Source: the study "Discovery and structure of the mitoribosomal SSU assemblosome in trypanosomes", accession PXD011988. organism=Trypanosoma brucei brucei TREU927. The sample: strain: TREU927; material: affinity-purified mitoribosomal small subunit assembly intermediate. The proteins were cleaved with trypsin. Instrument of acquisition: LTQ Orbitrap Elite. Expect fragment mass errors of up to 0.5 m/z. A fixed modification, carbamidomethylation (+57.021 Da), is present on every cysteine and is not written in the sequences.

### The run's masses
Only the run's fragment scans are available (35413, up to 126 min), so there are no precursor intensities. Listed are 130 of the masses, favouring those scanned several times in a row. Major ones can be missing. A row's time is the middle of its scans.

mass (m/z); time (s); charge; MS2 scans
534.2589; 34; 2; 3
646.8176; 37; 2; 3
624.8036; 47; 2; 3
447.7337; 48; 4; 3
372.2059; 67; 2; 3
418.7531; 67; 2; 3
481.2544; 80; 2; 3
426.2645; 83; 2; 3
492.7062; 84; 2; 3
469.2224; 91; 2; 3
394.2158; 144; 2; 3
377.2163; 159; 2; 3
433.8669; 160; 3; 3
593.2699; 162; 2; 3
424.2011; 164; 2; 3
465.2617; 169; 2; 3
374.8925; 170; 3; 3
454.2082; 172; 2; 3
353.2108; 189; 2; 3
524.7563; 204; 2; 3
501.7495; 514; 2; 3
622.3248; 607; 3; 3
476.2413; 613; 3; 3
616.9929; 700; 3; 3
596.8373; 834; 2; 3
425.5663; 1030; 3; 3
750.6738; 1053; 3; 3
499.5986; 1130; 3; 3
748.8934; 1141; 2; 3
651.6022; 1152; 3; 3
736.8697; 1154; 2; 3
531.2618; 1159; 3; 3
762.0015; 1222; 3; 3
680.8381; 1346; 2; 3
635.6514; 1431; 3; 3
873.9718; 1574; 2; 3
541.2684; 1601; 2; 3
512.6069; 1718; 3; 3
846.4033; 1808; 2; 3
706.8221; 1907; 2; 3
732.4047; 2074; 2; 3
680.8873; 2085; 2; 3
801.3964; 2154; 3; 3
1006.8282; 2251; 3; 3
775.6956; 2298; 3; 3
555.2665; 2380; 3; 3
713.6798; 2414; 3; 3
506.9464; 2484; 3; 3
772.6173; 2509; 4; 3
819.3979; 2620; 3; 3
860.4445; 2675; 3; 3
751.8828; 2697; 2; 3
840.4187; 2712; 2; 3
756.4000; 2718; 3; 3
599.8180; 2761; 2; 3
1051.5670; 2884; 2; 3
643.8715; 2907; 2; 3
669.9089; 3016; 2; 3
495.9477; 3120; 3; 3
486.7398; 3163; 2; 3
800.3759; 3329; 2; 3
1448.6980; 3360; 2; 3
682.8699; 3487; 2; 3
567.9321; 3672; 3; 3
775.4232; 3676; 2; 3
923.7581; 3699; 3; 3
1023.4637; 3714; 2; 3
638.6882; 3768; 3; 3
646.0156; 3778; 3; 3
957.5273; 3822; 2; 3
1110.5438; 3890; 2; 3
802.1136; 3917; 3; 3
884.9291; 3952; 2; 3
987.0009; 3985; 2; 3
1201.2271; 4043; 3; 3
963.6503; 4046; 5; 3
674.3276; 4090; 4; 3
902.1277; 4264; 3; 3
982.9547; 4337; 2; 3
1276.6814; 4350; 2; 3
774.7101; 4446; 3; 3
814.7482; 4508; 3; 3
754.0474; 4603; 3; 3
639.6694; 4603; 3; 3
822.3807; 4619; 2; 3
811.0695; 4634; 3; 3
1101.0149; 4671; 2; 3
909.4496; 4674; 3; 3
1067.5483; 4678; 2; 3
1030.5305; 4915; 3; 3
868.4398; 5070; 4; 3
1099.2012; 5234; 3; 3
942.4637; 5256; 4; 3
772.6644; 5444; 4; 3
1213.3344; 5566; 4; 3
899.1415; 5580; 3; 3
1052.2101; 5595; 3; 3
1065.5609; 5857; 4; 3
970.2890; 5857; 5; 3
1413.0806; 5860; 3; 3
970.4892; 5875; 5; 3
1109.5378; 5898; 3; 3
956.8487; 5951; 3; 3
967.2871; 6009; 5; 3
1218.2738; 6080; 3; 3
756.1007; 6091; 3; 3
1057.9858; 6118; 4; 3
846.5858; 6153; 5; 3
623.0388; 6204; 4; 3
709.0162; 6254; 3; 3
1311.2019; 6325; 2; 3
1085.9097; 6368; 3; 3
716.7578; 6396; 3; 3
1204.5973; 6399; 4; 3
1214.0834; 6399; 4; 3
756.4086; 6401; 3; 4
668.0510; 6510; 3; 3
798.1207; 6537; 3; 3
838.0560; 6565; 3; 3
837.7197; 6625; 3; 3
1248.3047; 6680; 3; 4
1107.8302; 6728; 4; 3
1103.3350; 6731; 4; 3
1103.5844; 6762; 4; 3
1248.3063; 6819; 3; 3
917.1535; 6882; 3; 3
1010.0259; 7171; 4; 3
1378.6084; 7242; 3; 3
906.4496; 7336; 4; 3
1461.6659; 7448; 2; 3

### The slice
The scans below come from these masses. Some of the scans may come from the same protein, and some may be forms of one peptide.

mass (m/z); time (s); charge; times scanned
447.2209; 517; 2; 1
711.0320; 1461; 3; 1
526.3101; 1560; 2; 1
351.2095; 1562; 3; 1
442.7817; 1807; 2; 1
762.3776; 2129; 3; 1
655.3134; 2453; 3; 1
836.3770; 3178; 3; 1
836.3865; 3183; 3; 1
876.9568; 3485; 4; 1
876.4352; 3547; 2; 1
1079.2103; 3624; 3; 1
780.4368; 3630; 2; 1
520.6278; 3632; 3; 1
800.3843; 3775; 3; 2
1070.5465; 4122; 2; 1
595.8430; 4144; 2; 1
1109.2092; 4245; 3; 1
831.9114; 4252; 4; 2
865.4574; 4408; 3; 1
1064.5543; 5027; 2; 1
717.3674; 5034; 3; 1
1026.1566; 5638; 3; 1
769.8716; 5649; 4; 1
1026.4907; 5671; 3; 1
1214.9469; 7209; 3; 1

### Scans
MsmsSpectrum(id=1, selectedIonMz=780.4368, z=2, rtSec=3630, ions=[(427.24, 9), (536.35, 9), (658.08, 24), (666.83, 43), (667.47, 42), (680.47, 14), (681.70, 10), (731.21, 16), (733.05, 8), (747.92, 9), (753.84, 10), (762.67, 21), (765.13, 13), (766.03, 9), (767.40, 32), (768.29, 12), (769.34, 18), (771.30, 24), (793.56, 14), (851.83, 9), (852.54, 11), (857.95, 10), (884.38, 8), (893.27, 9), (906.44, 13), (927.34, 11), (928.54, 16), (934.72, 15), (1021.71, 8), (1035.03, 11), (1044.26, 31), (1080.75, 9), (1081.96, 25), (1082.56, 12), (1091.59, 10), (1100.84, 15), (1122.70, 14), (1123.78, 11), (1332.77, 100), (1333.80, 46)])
Call: VKPLTDILAEFEGK
Probability correct: 0.99
Assigned peaks: 1332.77 y12, 1333.80 y12 iso1, 666.83 y12(2+), 767.40 b7, 731.21 y13(2+), 934.72 b9-NH3, 680.47 y6, 793.56 y7, 1122.70 y10, 906.44 y8, 768.29 b7 iso1, 1123.78 y10 iso1, 1080.75 b10, 1021.71 y9

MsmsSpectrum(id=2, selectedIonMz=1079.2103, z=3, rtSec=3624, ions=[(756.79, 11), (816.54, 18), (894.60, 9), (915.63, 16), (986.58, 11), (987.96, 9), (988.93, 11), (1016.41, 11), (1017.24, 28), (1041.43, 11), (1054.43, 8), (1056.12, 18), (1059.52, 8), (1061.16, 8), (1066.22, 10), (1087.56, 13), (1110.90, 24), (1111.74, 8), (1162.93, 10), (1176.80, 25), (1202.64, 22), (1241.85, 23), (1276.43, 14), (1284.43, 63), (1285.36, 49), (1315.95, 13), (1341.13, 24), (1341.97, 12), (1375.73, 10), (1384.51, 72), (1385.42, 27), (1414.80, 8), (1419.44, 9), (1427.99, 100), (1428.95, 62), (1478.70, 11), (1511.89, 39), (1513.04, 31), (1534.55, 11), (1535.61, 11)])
Call: APNVSSLSEMSTGTSFKPVIDTAVNDEVIAR
Probability correct: 0.99
Assigned peaks: 1427.99 y27(2+), 1384.51 y26(2+), 1284.43 y24(2+), 1511.89 y14, 1513.04 y14 iso1, 1110.90 y21(2+), 1341.13 y25(2+), 1202.64 y11, 816.54 y7, 915.63 y8, 1087.56 y10, 986.58 y9, 756.79 y14(2+), 1534.55 y29(2+), 1016.41 b10 or y19(2+), 1066.22 b21-H2O(2+), 1414.80 y13

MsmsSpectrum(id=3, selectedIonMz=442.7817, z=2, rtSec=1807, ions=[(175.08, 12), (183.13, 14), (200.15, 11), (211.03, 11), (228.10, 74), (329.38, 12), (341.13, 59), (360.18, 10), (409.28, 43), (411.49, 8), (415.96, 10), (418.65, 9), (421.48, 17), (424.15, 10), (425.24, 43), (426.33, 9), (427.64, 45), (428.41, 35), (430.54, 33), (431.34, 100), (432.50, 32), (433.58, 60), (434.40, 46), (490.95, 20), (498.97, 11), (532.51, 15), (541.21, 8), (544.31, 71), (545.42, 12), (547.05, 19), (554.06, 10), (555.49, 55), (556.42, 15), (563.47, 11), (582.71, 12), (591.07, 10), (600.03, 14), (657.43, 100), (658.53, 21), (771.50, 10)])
Call: LNLLANVK
Probability correct: 0.99
Assigned peaks: 657.43 y6, 431.34 y4, 228.10 b2, 544.31 y5, 433.58 precursor-H2O(2+), 341.13 b3, 432.50 y4 iso1, 658.53 y6 iso1, 329.38 y6(2+), 545.42 y5 iso1, 200.15 a2, 211.03 b2-NH3, 360.18 y3, 771.50 y7

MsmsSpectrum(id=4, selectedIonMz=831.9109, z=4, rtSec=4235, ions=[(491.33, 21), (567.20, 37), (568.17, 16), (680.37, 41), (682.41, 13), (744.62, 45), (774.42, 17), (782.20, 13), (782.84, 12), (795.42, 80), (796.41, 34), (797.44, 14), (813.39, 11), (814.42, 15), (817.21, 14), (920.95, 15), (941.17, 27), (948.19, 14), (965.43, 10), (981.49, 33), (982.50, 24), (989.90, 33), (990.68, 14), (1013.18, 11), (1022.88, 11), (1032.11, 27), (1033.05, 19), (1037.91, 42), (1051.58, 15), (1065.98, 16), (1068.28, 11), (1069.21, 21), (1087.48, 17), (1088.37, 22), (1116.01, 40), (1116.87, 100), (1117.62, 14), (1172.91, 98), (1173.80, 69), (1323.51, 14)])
Call: TLPIIAHGDAAISGLGMGHETMGLWDLDNYR
Probability correct: 0.90
Assigned peaks: 1172.91 b24(2+), 795.42 y6, 744.62 b16(2+) or b23(3+), 1037.91 y29(3+), 680.37 y5, 1116.01 b23(2+), 567.20 y4, 796.41 y6 iso1, 981.49 y7, 982.50 y7 iso1, 491.33 y7(2+), 1087.48 b22(2+), 568.17 y4 iso1, 948.19 y16(2+), 1323.51 b26(2+), 782.20 b24(3+), 1013.18 b21-H2O(2+)

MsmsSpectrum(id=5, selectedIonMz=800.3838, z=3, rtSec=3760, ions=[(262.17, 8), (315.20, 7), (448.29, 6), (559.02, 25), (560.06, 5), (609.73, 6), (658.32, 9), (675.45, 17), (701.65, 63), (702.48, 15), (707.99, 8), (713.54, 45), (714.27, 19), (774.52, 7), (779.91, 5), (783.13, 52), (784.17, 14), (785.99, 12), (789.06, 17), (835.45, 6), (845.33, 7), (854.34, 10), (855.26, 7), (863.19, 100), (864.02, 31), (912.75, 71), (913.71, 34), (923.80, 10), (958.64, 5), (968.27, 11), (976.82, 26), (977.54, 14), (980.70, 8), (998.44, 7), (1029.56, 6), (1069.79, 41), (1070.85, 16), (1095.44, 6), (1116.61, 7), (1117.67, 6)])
Call: FNWQVCYPSTPANYFHVLR
Probability correct: 0.99
Assigned peaks: 863.19 y14(2+), 912.75 y15(2+), 701.65 y12(2+), 783.13 y13(2+), 713.54 y17(3+), 1069.79 y17(2+), 976.82 y16(2+), 559.02 y9(2+), 675.45 b5, 854.34 y14-H2O(2+) or y14-NH3(2+), 658.32 b5-NH3, 262.17 b2, 1116.61 y9, 998.44 b7, 1095.44 b8, 448.29 b3, 835.45 b6, 1117.67 y9 iso1

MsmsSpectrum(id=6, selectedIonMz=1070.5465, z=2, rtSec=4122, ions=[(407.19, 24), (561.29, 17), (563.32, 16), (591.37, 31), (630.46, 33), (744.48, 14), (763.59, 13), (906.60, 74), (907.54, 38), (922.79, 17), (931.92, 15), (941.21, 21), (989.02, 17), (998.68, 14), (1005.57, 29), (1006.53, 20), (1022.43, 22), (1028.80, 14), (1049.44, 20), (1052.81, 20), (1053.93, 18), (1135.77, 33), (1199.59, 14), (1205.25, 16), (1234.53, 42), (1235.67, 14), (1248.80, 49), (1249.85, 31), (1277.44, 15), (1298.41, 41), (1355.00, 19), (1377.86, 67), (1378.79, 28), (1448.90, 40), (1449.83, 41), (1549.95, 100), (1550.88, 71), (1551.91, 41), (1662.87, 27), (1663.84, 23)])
Call: YDQAITAENEVYIEQLLK
Probability correct: 0.99
Assigned peaks: 1549.95 y13, 906.60 y7, 1550.88 y13 iso1, 1377.86 y11, 1248.80 y10, 1234.53 b11, 1449.83 y12 iso1, 1448.90 y12, 907.54 y7 iso1, 630.46 y5, 1135.77 b10, 1249.85 y10 iso1, 591.37 b5, 1005.57 y8, 1378.79 y11 iso1, 1662.87 y14, 407.19 b3, 1663.84 y14 iso1, 922.79 y16-H2O(2+), 989.02 y17(2+), 563.32 a5, 931.92 y16(2+), 1235.67 b11 iso1, 763.59 b7

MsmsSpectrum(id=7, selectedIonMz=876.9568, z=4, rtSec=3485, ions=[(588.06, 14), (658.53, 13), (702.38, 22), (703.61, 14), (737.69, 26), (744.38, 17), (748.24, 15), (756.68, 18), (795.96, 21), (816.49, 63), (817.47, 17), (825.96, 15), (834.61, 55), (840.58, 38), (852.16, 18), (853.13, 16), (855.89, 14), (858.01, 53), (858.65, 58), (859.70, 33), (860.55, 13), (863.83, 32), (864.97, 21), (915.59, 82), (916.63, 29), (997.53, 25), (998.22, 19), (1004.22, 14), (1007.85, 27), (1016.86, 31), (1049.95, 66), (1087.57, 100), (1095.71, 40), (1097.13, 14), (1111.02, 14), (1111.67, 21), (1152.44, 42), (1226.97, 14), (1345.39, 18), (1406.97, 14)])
Relative to scan 2, this peptide measures about 269.19 Da heavier. Shared peaks include scan 2's y7, y8, y10 and y14(2+).
Call: LRAPNVSSLSEMSTGTSFKPVIDTAVNDEVIAR
Probability correct: 0.90
Assigned peaks: 1087.57 y10, 915.59 y8, 816.49 y7, 1152.44 b22(2+), 1095.71 b21(2+), 840.58 b24(3+), 1016.86 y19(2+) or b29(3+), 916.63 y8 iso1, 737.69 b14(2+), 997.53 b19(2+) or a10, 702.38 y6, 756.68 y14(2+), 1345.39 b26(2+), 817.47 y7 iso1, 1111.02 y21(2+) or b32(3+), 658.53 y12(2+)

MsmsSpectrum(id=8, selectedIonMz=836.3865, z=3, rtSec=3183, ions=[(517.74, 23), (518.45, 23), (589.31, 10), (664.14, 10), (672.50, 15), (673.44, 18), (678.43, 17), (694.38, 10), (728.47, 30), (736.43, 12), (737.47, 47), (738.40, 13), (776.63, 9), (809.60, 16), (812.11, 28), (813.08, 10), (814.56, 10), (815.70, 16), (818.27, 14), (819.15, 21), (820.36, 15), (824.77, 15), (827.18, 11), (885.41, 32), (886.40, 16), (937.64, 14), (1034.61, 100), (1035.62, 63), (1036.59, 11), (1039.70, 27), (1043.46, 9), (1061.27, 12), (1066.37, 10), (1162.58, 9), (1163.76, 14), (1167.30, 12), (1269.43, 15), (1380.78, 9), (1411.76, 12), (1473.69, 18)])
Call: NGHNEADFPDFTQPQMYQIVR
Probability correct: 0.99
Assigned peaks: 1034.61 y8, 1035.62 y8 iso1, 737.47 b13(2+), 885.41 b8, 728.47 b13-H2O(2+), 812.11 y13(2+), 673.44 b12(2+), 1473.69 b13, 678.43 y5, 809.60 y6, 886.40 b8 iso1, 937.64 y7, 1167.30 b20(2+), 1061.27 b18(2+), 1162.58 y9, 1043.46 y17(2+)

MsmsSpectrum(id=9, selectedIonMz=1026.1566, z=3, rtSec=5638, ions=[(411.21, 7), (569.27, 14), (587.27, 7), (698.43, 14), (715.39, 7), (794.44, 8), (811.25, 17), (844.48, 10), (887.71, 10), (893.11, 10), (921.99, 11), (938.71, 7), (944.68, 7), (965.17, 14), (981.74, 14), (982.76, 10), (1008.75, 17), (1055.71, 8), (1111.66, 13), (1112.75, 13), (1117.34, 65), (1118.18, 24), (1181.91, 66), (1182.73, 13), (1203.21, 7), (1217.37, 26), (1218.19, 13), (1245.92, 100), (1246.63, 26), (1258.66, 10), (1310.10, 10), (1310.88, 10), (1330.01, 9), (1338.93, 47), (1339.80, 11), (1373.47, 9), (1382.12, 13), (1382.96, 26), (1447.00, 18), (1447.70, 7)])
Call: AIESGEGAEWCLAEMLAFGATALEGTHVR
Probability correct: 0.99
Assigned peaks: 1245.92 y23(2+), 1181.91 y21(2+), 1117.34 y20(2+), 1338.93 y25(2+), 1217.37 y22(2+), 1447.00 y27(2+), 811.25 y7, 698.43 y6, 965.17 y27(3+), 569.27 y5 or b6-H2O, 1111.66 y11, 1382.12 y26(2+), 921.99 y26(3+), 844.48 b9, 893.11 y25(3+), 1310.10 y24(2+), 1258.66 y12, 887.71 y17(2+), 794.44 y7-NH3, 587.27 b6, 715.39 b8, 411.21 y3

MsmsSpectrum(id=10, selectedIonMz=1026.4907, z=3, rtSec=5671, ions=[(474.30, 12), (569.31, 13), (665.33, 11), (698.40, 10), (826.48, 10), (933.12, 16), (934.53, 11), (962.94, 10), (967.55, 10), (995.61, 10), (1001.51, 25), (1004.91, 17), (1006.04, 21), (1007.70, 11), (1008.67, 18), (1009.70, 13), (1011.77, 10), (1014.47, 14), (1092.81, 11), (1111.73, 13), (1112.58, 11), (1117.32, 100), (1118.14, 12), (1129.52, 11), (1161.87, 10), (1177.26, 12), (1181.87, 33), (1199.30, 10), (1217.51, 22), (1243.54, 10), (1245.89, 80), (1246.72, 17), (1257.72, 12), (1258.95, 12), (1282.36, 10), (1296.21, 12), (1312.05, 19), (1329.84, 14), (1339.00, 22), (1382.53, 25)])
Call: AIESGEGAEWCLAEMLAFGATALEGTHVR with an M+1 precursor
Probability correct: 0.90
Assigned peaks: 1117.32 y20(2+), 1245.89 y23(2+), 1181.87 y21(2+), 1382.53 y26(2+), 1339.00 y25(2+), 1217.51 y22(2+), 1329.84 y13, 569.31 y5 or b6-H2O, 1111.73 y11, 1258.95 y12, 698.40 y6, 826.48 b9-H2O

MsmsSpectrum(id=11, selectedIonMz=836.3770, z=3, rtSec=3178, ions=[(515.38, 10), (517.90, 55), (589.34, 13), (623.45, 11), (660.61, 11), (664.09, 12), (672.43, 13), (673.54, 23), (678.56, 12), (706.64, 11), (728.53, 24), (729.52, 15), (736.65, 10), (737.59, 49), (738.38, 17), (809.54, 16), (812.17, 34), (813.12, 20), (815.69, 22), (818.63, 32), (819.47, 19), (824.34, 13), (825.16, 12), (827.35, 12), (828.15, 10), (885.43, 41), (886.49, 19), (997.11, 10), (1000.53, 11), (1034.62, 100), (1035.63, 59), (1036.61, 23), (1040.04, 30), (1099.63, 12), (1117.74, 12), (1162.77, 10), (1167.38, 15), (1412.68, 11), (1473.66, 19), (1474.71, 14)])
The same precursor as scan 8 and at about the same time. Recurring here: scan 8's b13, b13(2+), b20(2+), y5, y6, y8, y9 and y13(2+).
Call: NGHNEADFPDFTQPQMYQIVR
Probability correct: 0.90
Assigned peaks: 1034.62 y8, 1035.63 y8 iso1, 517.90 y8(2+), 737.59 b13(2+), 885.43 b8, 812.17 y13(2+), 728.53 b13-H2O(2+), 673.54 b12(2+), 886.49 b8 iso1, 1473.66 b13, 809.54 y6, 1167.38 b20(2+), 1474.71 b13 iso1, 678.56 y5, 1117.74 b19(2+), 1162.77 y9, 997.11 b17(2+), 515.38 y4

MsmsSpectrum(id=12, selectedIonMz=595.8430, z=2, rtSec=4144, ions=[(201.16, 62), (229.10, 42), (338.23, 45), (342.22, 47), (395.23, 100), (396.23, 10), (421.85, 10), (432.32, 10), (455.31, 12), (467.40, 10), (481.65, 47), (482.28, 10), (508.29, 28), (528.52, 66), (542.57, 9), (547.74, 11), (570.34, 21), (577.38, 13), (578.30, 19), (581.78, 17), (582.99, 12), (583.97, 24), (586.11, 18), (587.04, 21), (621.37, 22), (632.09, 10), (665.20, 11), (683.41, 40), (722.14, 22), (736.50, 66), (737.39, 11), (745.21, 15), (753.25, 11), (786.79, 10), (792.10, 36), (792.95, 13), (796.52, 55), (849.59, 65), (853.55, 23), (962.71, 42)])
Call: DIIIDLIGYR
Probability correct: 0.99
Assigned peaks: 395.23 y3, 736.50 y6, 849.59 y7, 201.16 a2, 796.52 b7, 342.22 b3, 338.23 y2, 229.10 b2, 962.71 y8, 683.41 b6, 508.29 y4, 853.55 b8, 621.37 y5, 570.34 b5, 587.04 precursor-H2O(2+), 455.31 b4, 737.39 y6 iso1, 482.28 y8(2+), 396.23 y3 iso1

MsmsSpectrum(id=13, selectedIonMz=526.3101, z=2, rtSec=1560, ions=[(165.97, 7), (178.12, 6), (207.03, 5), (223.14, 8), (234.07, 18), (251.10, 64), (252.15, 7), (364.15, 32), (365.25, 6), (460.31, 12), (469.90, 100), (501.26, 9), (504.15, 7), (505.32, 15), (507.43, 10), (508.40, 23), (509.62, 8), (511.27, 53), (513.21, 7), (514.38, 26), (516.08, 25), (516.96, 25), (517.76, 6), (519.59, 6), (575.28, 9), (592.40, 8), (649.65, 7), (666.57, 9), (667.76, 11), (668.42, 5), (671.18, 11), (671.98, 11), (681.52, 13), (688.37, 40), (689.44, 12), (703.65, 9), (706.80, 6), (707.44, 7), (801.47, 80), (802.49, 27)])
Call: IHILDDVVK
Probability correct: 0.99
Assigned peaks: 469.90 y8(2+), 801.47 y7, 251.10 b2, 688.37 y6, 364.15 b3, 802.49 y7 iso1, 234.07 b2-NH3, 460.31 y4, 689.44 y6 iso1, 575.28 y5, 592.40 b5, 223.14 a2, 707.44 b6, 365.25 b3 iso1

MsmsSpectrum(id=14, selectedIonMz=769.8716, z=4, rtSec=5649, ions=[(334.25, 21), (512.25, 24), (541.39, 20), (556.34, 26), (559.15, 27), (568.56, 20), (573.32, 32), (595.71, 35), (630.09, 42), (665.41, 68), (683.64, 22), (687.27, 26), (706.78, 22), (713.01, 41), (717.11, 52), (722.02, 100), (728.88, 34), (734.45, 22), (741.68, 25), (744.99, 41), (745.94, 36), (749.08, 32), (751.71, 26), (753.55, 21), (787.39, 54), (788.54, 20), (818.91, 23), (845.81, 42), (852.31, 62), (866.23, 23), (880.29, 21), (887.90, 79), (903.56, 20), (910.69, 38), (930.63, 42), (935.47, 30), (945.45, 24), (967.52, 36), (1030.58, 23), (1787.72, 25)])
Call: AIESGEGAEWCLAEMLAFGATALEGTHVR
Probability correct: 0.90
Assigned peaks: 722.02 y14(2+), 887.90 y17(2+), 665.41 y13(2+), 852.31 y16(2+), 787.39 y15(2+), 630.09 y12(2+) or y18(3+), 744.99 y20(3+), 595.71 b11(2+), 559.15 a6, 556.34 y11(2+), 687.27 a8, 512.25 y4, 1030.58 b10, 568.56 y16(3+)

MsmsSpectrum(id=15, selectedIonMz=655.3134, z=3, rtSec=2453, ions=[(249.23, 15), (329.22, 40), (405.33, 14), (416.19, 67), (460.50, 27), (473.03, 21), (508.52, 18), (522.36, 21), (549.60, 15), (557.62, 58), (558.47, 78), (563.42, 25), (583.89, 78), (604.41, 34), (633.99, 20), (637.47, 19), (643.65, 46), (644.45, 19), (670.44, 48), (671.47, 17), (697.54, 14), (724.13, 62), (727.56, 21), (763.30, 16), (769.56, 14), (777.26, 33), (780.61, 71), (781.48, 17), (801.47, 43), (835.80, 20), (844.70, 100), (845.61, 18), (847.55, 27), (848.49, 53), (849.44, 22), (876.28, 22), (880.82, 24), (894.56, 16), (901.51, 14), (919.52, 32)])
Call: YLQLCSDTDVVPHNFR
Probability correct: 0.90
Assigned peaks: 844.70 y14(2+), 780.61 y13(2+), 724.13 y12(2+), 670.44 y5, 643.65 y11(2+), 563.42 y14(3+), 671.47 y5 iso1, 249.23 a2, 405.33 b3, 769.56 y6

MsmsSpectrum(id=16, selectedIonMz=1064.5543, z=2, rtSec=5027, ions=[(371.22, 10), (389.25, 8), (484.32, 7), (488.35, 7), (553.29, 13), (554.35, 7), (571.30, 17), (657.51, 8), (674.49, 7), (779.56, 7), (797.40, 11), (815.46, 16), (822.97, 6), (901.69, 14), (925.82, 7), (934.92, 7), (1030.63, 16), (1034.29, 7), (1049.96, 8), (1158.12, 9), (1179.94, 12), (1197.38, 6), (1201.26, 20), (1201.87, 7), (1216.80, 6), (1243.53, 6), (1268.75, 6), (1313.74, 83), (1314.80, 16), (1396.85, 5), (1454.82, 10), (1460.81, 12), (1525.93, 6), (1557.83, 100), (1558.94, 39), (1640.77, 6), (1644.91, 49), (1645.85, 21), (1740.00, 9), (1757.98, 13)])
Call: LEQLSPFPWEQVADVLEK
Probability correct: 0.99
Assigned peaks: 1557.83 y13, 1313.74 y11, 1644.91 y14, 1558.94 y13 iso1, 1645.85 y14 iso1, 571.30 b5, 1030.63 y9, 815.46 b7, 1314.80 y11 iso1, 901.69 y8, 1757.98 y15, 553.29 b5-H2O, 1460.81 y12, 797.40 b7-H2O, 371.22 b3, 1454.82 b12, 1740.00 b15 or y15-H2O, 389.25 y3, 484.32 b4, 488.35 y4, 674.49 y6, 779.56 y13(2+), 1216.80 y10, 1525.93 b13, 822.97 y14(2+), 1640.77 b14

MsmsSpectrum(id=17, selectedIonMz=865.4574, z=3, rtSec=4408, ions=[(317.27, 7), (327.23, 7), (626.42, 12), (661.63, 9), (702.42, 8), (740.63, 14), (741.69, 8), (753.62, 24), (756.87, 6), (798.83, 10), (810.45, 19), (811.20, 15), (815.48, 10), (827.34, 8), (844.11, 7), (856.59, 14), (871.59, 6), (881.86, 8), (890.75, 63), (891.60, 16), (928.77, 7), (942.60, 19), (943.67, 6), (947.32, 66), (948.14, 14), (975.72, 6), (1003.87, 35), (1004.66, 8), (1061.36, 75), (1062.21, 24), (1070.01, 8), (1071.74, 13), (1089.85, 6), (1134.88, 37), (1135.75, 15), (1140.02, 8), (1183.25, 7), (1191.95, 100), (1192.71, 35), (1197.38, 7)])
Call: VINFDLLCNPSHLEAMNPLVLGK
Probability correct: 0.99
Assigned peaks: 1191.95 y21(2+), 1061.36 y19(2+), 947.32 y17(2+), 890.75 y16(2+), 1134.88 y20(2+), 1003.87 y18(2+), 753.62 y14(2+) or b13-H2O(2+), 810.45 y15(2+), 942.60 y9, 740.63 y7, 1071.74 y10, 626.42 y6, 815.48 b7, 661.63 y12(2+), 827.34 b14(2+), 741.69 y7 iso1, 702.42 b6, 1140.02 b20(2+), 327.23 b3, 317.27 y3, 943.67 y9 iso1, 975.72 b8, 871.59 y8, 756.87 y20(3+)

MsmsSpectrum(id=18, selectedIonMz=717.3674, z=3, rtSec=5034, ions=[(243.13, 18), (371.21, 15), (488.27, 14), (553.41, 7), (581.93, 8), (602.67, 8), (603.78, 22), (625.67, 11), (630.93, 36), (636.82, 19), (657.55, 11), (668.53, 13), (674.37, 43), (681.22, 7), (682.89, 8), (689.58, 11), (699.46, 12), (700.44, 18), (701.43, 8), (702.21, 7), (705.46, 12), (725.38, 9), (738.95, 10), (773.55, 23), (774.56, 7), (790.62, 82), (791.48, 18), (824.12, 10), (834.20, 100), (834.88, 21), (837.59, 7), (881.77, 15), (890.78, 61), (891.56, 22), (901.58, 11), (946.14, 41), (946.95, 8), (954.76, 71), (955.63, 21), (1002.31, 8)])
Compared with scan 16, this peptide measures about 21.99 Da heavier. Recurring here: that scan's b3, y4, y6 and y8. Moved by the same mass, divided by the ion's charge: that scan's y13(2+) to 790.62, y14(2+) to 834.20.
Call: LEQLSPFPWEQVADVLEK, carrying a sodium ion in place of a proton (+21.982 Da) at an undetermined site
Probability correct: 0.90
Assigned peaks: 834.20 y14(2+), 790.62 y13(2+), 954.76 y16(2+), 890.78 y15(2+), 674.37 y6, 773.55 y7, 243.13 b2, 881.77 b15(2+) or y15-H2O(2+), 371.21 b3, 488.27 y4, 668.53 y11(2+) or b6, 901.58 y8, 689.58 b11(2+), 625.67 b10(2+), 738.95 b12(2+), 553.41 b5-H2O

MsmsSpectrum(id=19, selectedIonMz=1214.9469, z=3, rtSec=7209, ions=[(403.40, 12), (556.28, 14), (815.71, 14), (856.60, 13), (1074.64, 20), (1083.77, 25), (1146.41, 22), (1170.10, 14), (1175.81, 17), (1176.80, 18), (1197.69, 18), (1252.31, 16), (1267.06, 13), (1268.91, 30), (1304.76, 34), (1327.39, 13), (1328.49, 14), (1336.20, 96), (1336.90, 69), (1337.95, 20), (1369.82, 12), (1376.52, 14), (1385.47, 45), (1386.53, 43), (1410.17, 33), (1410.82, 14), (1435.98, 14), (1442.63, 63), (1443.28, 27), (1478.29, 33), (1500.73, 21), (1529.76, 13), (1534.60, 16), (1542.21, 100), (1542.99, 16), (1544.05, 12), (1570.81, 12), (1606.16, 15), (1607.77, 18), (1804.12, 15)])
Call: FGLDGAEALVPAVIALM[+15.9949]QEASDLGVTSFVQGMPHR
Probability correct: 0.30
Not ruled out: FGLDGAEALVPAVIALMQEASDLGVTSFVQGM[+15.9949]PHR 0.25; anything else 0.45
Assigned peaks (top candidate): 1542.21 y29(2+), 1336.90 b27(2+), 1385.47 y26(2+), 1410.17 b28(2+), 1606.16 y31(2+)

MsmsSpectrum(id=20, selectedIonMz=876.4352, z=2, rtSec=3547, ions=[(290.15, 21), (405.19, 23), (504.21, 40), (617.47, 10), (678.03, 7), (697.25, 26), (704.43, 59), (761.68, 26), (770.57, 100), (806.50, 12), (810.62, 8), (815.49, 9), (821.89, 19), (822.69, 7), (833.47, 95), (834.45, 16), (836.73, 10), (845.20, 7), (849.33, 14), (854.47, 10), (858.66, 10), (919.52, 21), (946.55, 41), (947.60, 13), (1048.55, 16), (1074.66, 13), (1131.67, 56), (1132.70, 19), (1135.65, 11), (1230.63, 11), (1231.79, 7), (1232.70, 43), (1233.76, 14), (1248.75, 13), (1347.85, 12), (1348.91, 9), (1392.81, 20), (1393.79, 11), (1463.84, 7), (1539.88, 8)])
Call: VLFCTGQIESIVDDR
Probability correct: 0.99
Assigned peaks: 770.57 y13(2+), 833.47 y7, 704.43 y6, 1131.67 y10, 1232.70 y11, 946.55 y8, 504.21 y4, 405.19 y3, 290.15 y2, 919.52 b8, 1392.81 y12, 1132.70 y10 iso1, 1048.55 b9, 834.45 y7 iso1, 1233.76 y11 iso1, 1074.66 y9, 1248.75 b11, 947.60 y8 iso1, 806.50 b7, 1347.85 b12, 1393.79 y12 iso1, 1230.63 b11-H2O, 1135.65 b10, 617.47 y5, 1348.91 b12 iso1, 815.49 y7-H2O, 1539.88 y13

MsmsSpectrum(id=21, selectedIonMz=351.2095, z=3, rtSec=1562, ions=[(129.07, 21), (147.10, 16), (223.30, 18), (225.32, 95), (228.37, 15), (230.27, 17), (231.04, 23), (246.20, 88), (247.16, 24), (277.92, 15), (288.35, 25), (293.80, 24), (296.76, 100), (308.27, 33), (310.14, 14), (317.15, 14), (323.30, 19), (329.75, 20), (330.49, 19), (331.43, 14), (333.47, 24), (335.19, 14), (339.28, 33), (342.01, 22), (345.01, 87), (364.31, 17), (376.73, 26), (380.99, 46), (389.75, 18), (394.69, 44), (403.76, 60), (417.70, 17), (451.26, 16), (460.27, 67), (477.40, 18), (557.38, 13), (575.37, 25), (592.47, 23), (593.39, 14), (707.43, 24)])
The same neutral mass as scan 13, in a different charge state and at about the same time. Shared peaks include that scan's b3, b5, b6, y4 and y5.
Call: IHILDDVVK
Probability correct: 0.99
Assigned peaks: 296.76 b5(2+), 246.20 y2, 345.01 y6(2+), 460.27 y4, 403.76 b7(2+), 575.37 y5, 288.35 y5(2+), 707.43 b6, 592.47 b5, 477.40 b4, 223.30 a2, 364.31 b3, 147.10 y1, 557.38 y5-H2O

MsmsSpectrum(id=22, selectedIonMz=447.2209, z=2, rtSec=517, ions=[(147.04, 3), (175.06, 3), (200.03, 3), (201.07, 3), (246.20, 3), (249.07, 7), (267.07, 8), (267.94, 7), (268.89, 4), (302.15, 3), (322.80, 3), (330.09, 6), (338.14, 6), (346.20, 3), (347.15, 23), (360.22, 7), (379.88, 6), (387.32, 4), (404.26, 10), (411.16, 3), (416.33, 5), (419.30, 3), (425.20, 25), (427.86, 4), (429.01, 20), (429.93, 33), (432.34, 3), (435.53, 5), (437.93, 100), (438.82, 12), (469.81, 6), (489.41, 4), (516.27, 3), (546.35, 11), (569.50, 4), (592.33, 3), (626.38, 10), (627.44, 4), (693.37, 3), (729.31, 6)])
Call: EAFGENVK
Probability correct: 0.98
Assigned peaks: 437.93 precursor-H2O(2+), 347.15 y6(2+), 546.35 y5, 360.22 y3, 729.31 b7-H2O, 330.09 b3-H2O, 489.41 y4, 387.32 b4-H2O, 693.37 y6, 147.04 y1, 246.20 y2, 516.27 b5-H2O

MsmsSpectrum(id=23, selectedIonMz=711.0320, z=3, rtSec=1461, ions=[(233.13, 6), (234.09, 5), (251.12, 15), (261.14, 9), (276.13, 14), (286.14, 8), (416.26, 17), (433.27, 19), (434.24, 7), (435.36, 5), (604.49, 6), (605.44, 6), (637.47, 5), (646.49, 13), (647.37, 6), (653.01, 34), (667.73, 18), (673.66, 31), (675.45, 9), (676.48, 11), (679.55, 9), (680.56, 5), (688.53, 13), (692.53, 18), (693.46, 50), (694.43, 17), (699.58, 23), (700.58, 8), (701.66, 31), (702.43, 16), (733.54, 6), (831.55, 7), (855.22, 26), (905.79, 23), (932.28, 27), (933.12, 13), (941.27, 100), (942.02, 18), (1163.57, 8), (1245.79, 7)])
Call: IHATPVLHVNSNDVEACVR
Probability correct: 0.90
Assigned peaks: 941.27 y17(2+), 653.01 b18(3+), 673.66 y18(3+), 855.22 y15(2+), 905.79 y16(2+), 416.26 y3-H2O, 251.12 b2, 261.14 b5(2+), 1163.57 y10, 831.55 y7-NH3, 233.13 b2-H2O, 733.54 y6

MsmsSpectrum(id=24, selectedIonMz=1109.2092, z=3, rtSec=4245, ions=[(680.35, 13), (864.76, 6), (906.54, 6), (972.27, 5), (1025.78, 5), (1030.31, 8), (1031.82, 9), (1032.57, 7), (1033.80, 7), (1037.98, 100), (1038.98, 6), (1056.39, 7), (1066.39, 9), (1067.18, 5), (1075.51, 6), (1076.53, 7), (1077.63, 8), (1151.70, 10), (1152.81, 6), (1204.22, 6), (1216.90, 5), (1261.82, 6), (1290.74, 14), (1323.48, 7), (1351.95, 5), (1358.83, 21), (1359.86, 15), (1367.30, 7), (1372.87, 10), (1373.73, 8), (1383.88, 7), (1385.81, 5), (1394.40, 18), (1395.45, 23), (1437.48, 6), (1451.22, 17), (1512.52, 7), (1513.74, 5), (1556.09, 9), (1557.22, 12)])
Call: TLPIIAHGDAAISGLGMGHETMGLWDLDNYR with an M+1 precursor
Probability correct: 0.85
Not ruled out: anything else 0.15
Assigned peaks: 1037.98 y29(3+), 1358.83 y25(2+), 1394.40 y26(2+), 680.35 y5, 1151.70 y9, 1031.82 y29-H2O(3+), 1556.09 y29(2+), 1077.63 y8-NH3, 1383.88 y11, 1323.48 b26(2+), 1437.48 b28(2+), 1075.51 y30(3+), 1261.82 y23(2+), 1204.22 y22(2+), 1152.81 y9 iso1

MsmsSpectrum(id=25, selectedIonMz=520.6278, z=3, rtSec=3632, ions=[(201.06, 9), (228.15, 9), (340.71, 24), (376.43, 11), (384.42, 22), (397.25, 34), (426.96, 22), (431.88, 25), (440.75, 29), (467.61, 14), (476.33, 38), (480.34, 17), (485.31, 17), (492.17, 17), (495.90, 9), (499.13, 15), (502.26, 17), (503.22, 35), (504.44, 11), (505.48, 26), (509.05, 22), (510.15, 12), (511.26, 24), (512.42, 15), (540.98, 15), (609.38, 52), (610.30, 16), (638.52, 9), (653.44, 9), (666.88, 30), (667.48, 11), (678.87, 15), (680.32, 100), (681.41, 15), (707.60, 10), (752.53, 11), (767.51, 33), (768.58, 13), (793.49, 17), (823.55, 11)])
The same neutral mass as scan 1, in a different charge state and at about the same time. Shared peaks include scan 1's b7, y6, y7 and y12(2+).
Call: VKPLTDILAEFEGK
Probability correct: 0.99
Assigned peaks: 680.32 y6, 609.38 y5, 476.33 b9(2+), 397.25 y7(2+), 767.51 b7, 666.88 y12(2+), 440.75 b8(2+), 431.88 b8-H2O(2+), 511.26 y9(2+), 340.71 y6(2+), 384.42 b7(2+), 793.49 y7, 480.34 y4, 610.30 y5 iso1, 678.87 b12(2+), 681.41 y6 iso1, 540.98 b10(2+), 768.58 b7 iso1, 707.60 b13(2+), 228.15 b2

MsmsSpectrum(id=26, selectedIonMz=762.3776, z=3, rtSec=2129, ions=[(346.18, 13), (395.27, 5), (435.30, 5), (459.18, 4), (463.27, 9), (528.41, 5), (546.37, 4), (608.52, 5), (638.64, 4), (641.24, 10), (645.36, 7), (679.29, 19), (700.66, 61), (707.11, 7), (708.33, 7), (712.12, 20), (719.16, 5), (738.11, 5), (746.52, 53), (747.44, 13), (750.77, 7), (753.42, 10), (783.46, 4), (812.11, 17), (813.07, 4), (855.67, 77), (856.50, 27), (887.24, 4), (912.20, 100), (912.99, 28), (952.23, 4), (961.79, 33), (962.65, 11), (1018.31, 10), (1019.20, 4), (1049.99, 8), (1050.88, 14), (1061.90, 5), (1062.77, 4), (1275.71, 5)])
Call: YSLVLSLPHGYSGAGPEHSSAR
Probability correct: 0.90
Assigned peaks: 912.20 y18(2+), 855.67 y17(2+), 746.52 y15-H2O(2+), 961.79 y19(2+), 679.29 y20(3+) or b13-H2O(2+), 812.11 y16(2+), 346.18 b3-H2O, 1018.31 y20(2+), 463.27 b4, 707.11 y14(2+), 645.36 b6-H2O, 608.52 y18(3+), 1061.90 y21(2+), 1275.71 y13, 435.30 a4, 528.41 y11(2+), 783.46 y7, 638.64 y13(2+)

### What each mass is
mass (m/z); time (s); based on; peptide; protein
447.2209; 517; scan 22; EAFGENVK; 2-oxoglutarate dehydrogenase subunit, putative (Q387A7)
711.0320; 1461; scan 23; IHATPVLHVNSNDVEACVR; 2-oxoglutarate dehydrogenase subunit, putative (Q387A7)
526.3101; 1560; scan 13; IHILDDVVK; 2-oxoglutarate dehydrogenase subunit, putative (Q387A7)
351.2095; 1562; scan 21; IHILDDVVK; 2-oxoglutarate dehydrogenase subunit, putative (Q387A7)
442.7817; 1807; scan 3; LNLLANVK; 2-oxoglutarate dehydrogenase subunit, putative (Q387A7)
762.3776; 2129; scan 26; YSLVLSLPHGYSGAGPEHSSAR; 2-oxoglutarate dehydrogenase subunit, putative (Q387A7)
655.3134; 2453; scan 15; YLQLCSDTDVVPHNFR; 2-oxoglutarate dehydrogenase subunit, putative (Q387A7)
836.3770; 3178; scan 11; NGHNEADFPDFTQPQMYQIVR; 2-oxoglutarate dehydrogenase subunit, putative (Q387A7)
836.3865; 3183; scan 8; NGHNEADFPDFTQPQMYQIVR; 2-oxoglutarate dehydrogenase subunit, putative (Q387A7)
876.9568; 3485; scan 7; LRAPNVSSLSEMSTGTSFKPVIDTAVNDEVIAR; 2-oxoglutarate dehydrogenase subunit, putative (Q387A7)
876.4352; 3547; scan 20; VLFCTGQIESIVDDR; 2-oxoglutarate dehydrogenase subunit, putative (Q387A7)
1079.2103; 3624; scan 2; APNVSSLSEMSTGTSFKPVIDTAVNDEVIAR; 2-oxoglutarate dehydrogenase subunit, putative (Q387A7)
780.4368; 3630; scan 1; VKPLTDILAEFEGK; 2-oxoglutarate dehydrogenase subunit, putative (Q387A7)
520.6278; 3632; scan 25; VKPLTDILAEFEGK; 2-oxoglutarate dehydrogenase subunit, putative (Q387A7)
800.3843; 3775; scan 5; FNWQVCYPSTPANYFHVLR; 2-oxoglutarate dehydrogenase subunit, putative (Q387A7)
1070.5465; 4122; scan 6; YDQAITAENEVYIEQLLK; 2-oxoglutarate dehydrogenase subunit, putative (Q387A7)
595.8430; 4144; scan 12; DIIIDLIGYR; 2-oxoglutarate dehydrogenase subunit, putative (Q387A7)
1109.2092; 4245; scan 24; TLPIIAHGDAAISGLGMGHETMGLWDLDNYR with an M+1 precursor; 2-oxoglutarate dehydrogenase subunit, putative (Q387A7)
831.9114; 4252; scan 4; TLPIIAHGDAAISGLGMGHETMGLWDLDNYR; 2-oxoglutarate dehydrogenase subunit, putative (Q387A7)
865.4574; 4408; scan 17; VINFDLLCNPSHLEAMNPLVLGK; 2-oxoglutarate dehydrogenase subunit, putative (Q387A7)
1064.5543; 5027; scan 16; LEQLSPFPWEQVADVLEK; 2-oxoglutarate dehydrogenase subunit, putative (Q387A7)
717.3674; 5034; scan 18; LEQLSPFPWEQVADVLEK and a sodium ion in place of a proton (+21.982 Da), position not fixed by the fragments; 2-oxoglutarate dehydrogenase subunit, putative (Q387A7)
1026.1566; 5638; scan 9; AIESGEGAEWCLAEMLAFGATALEGTHVR; 2-oxoglutarate dehydrogenase subunit, putative (Q387A7)
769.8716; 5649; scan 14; AIESGEGAEWCLAEMLAFGATALEGTHVR; 2-oxoglutarate dehydrogenase subunit, putative (Q387A7)
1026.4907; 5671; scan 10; AIESGEGAEWCLAEMLAFGATALEGTHVR with an M+1 precursor; 2-oxoglutarate dehydrogenase subunit, putative (Q387A7)
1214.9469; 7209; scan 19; FGLDGAEALVPAVIALM[+15.9949]QEASDLGVTSFVQGMPHR (only a guess); 2-oxoglutarate dehydrogenase subunit, putative (Q387A7), if the peptide is right

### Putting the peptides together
- Scans 1, 2, 3, 4, 5, 6, 7, 8, 9, 10, 11, 12, 13, 14, 15, 16, 17, 18, 20, 21, 22, 23, 24, 25 and 26: 18 peptides of 2-oxoglutarate dehydrogenase subunit, putative (Tb11.47.0004, Q387A7). These scans cover residues 34-51, 166-173, 225-233, 288-309, 338-360, 376-406, 440-458, 473-482, 484-504, 624-652, 752-773, 777-792, 807-825, 845-877, 879-893 and 913-930 of its 1008 residues. Scan 19 may belong here too.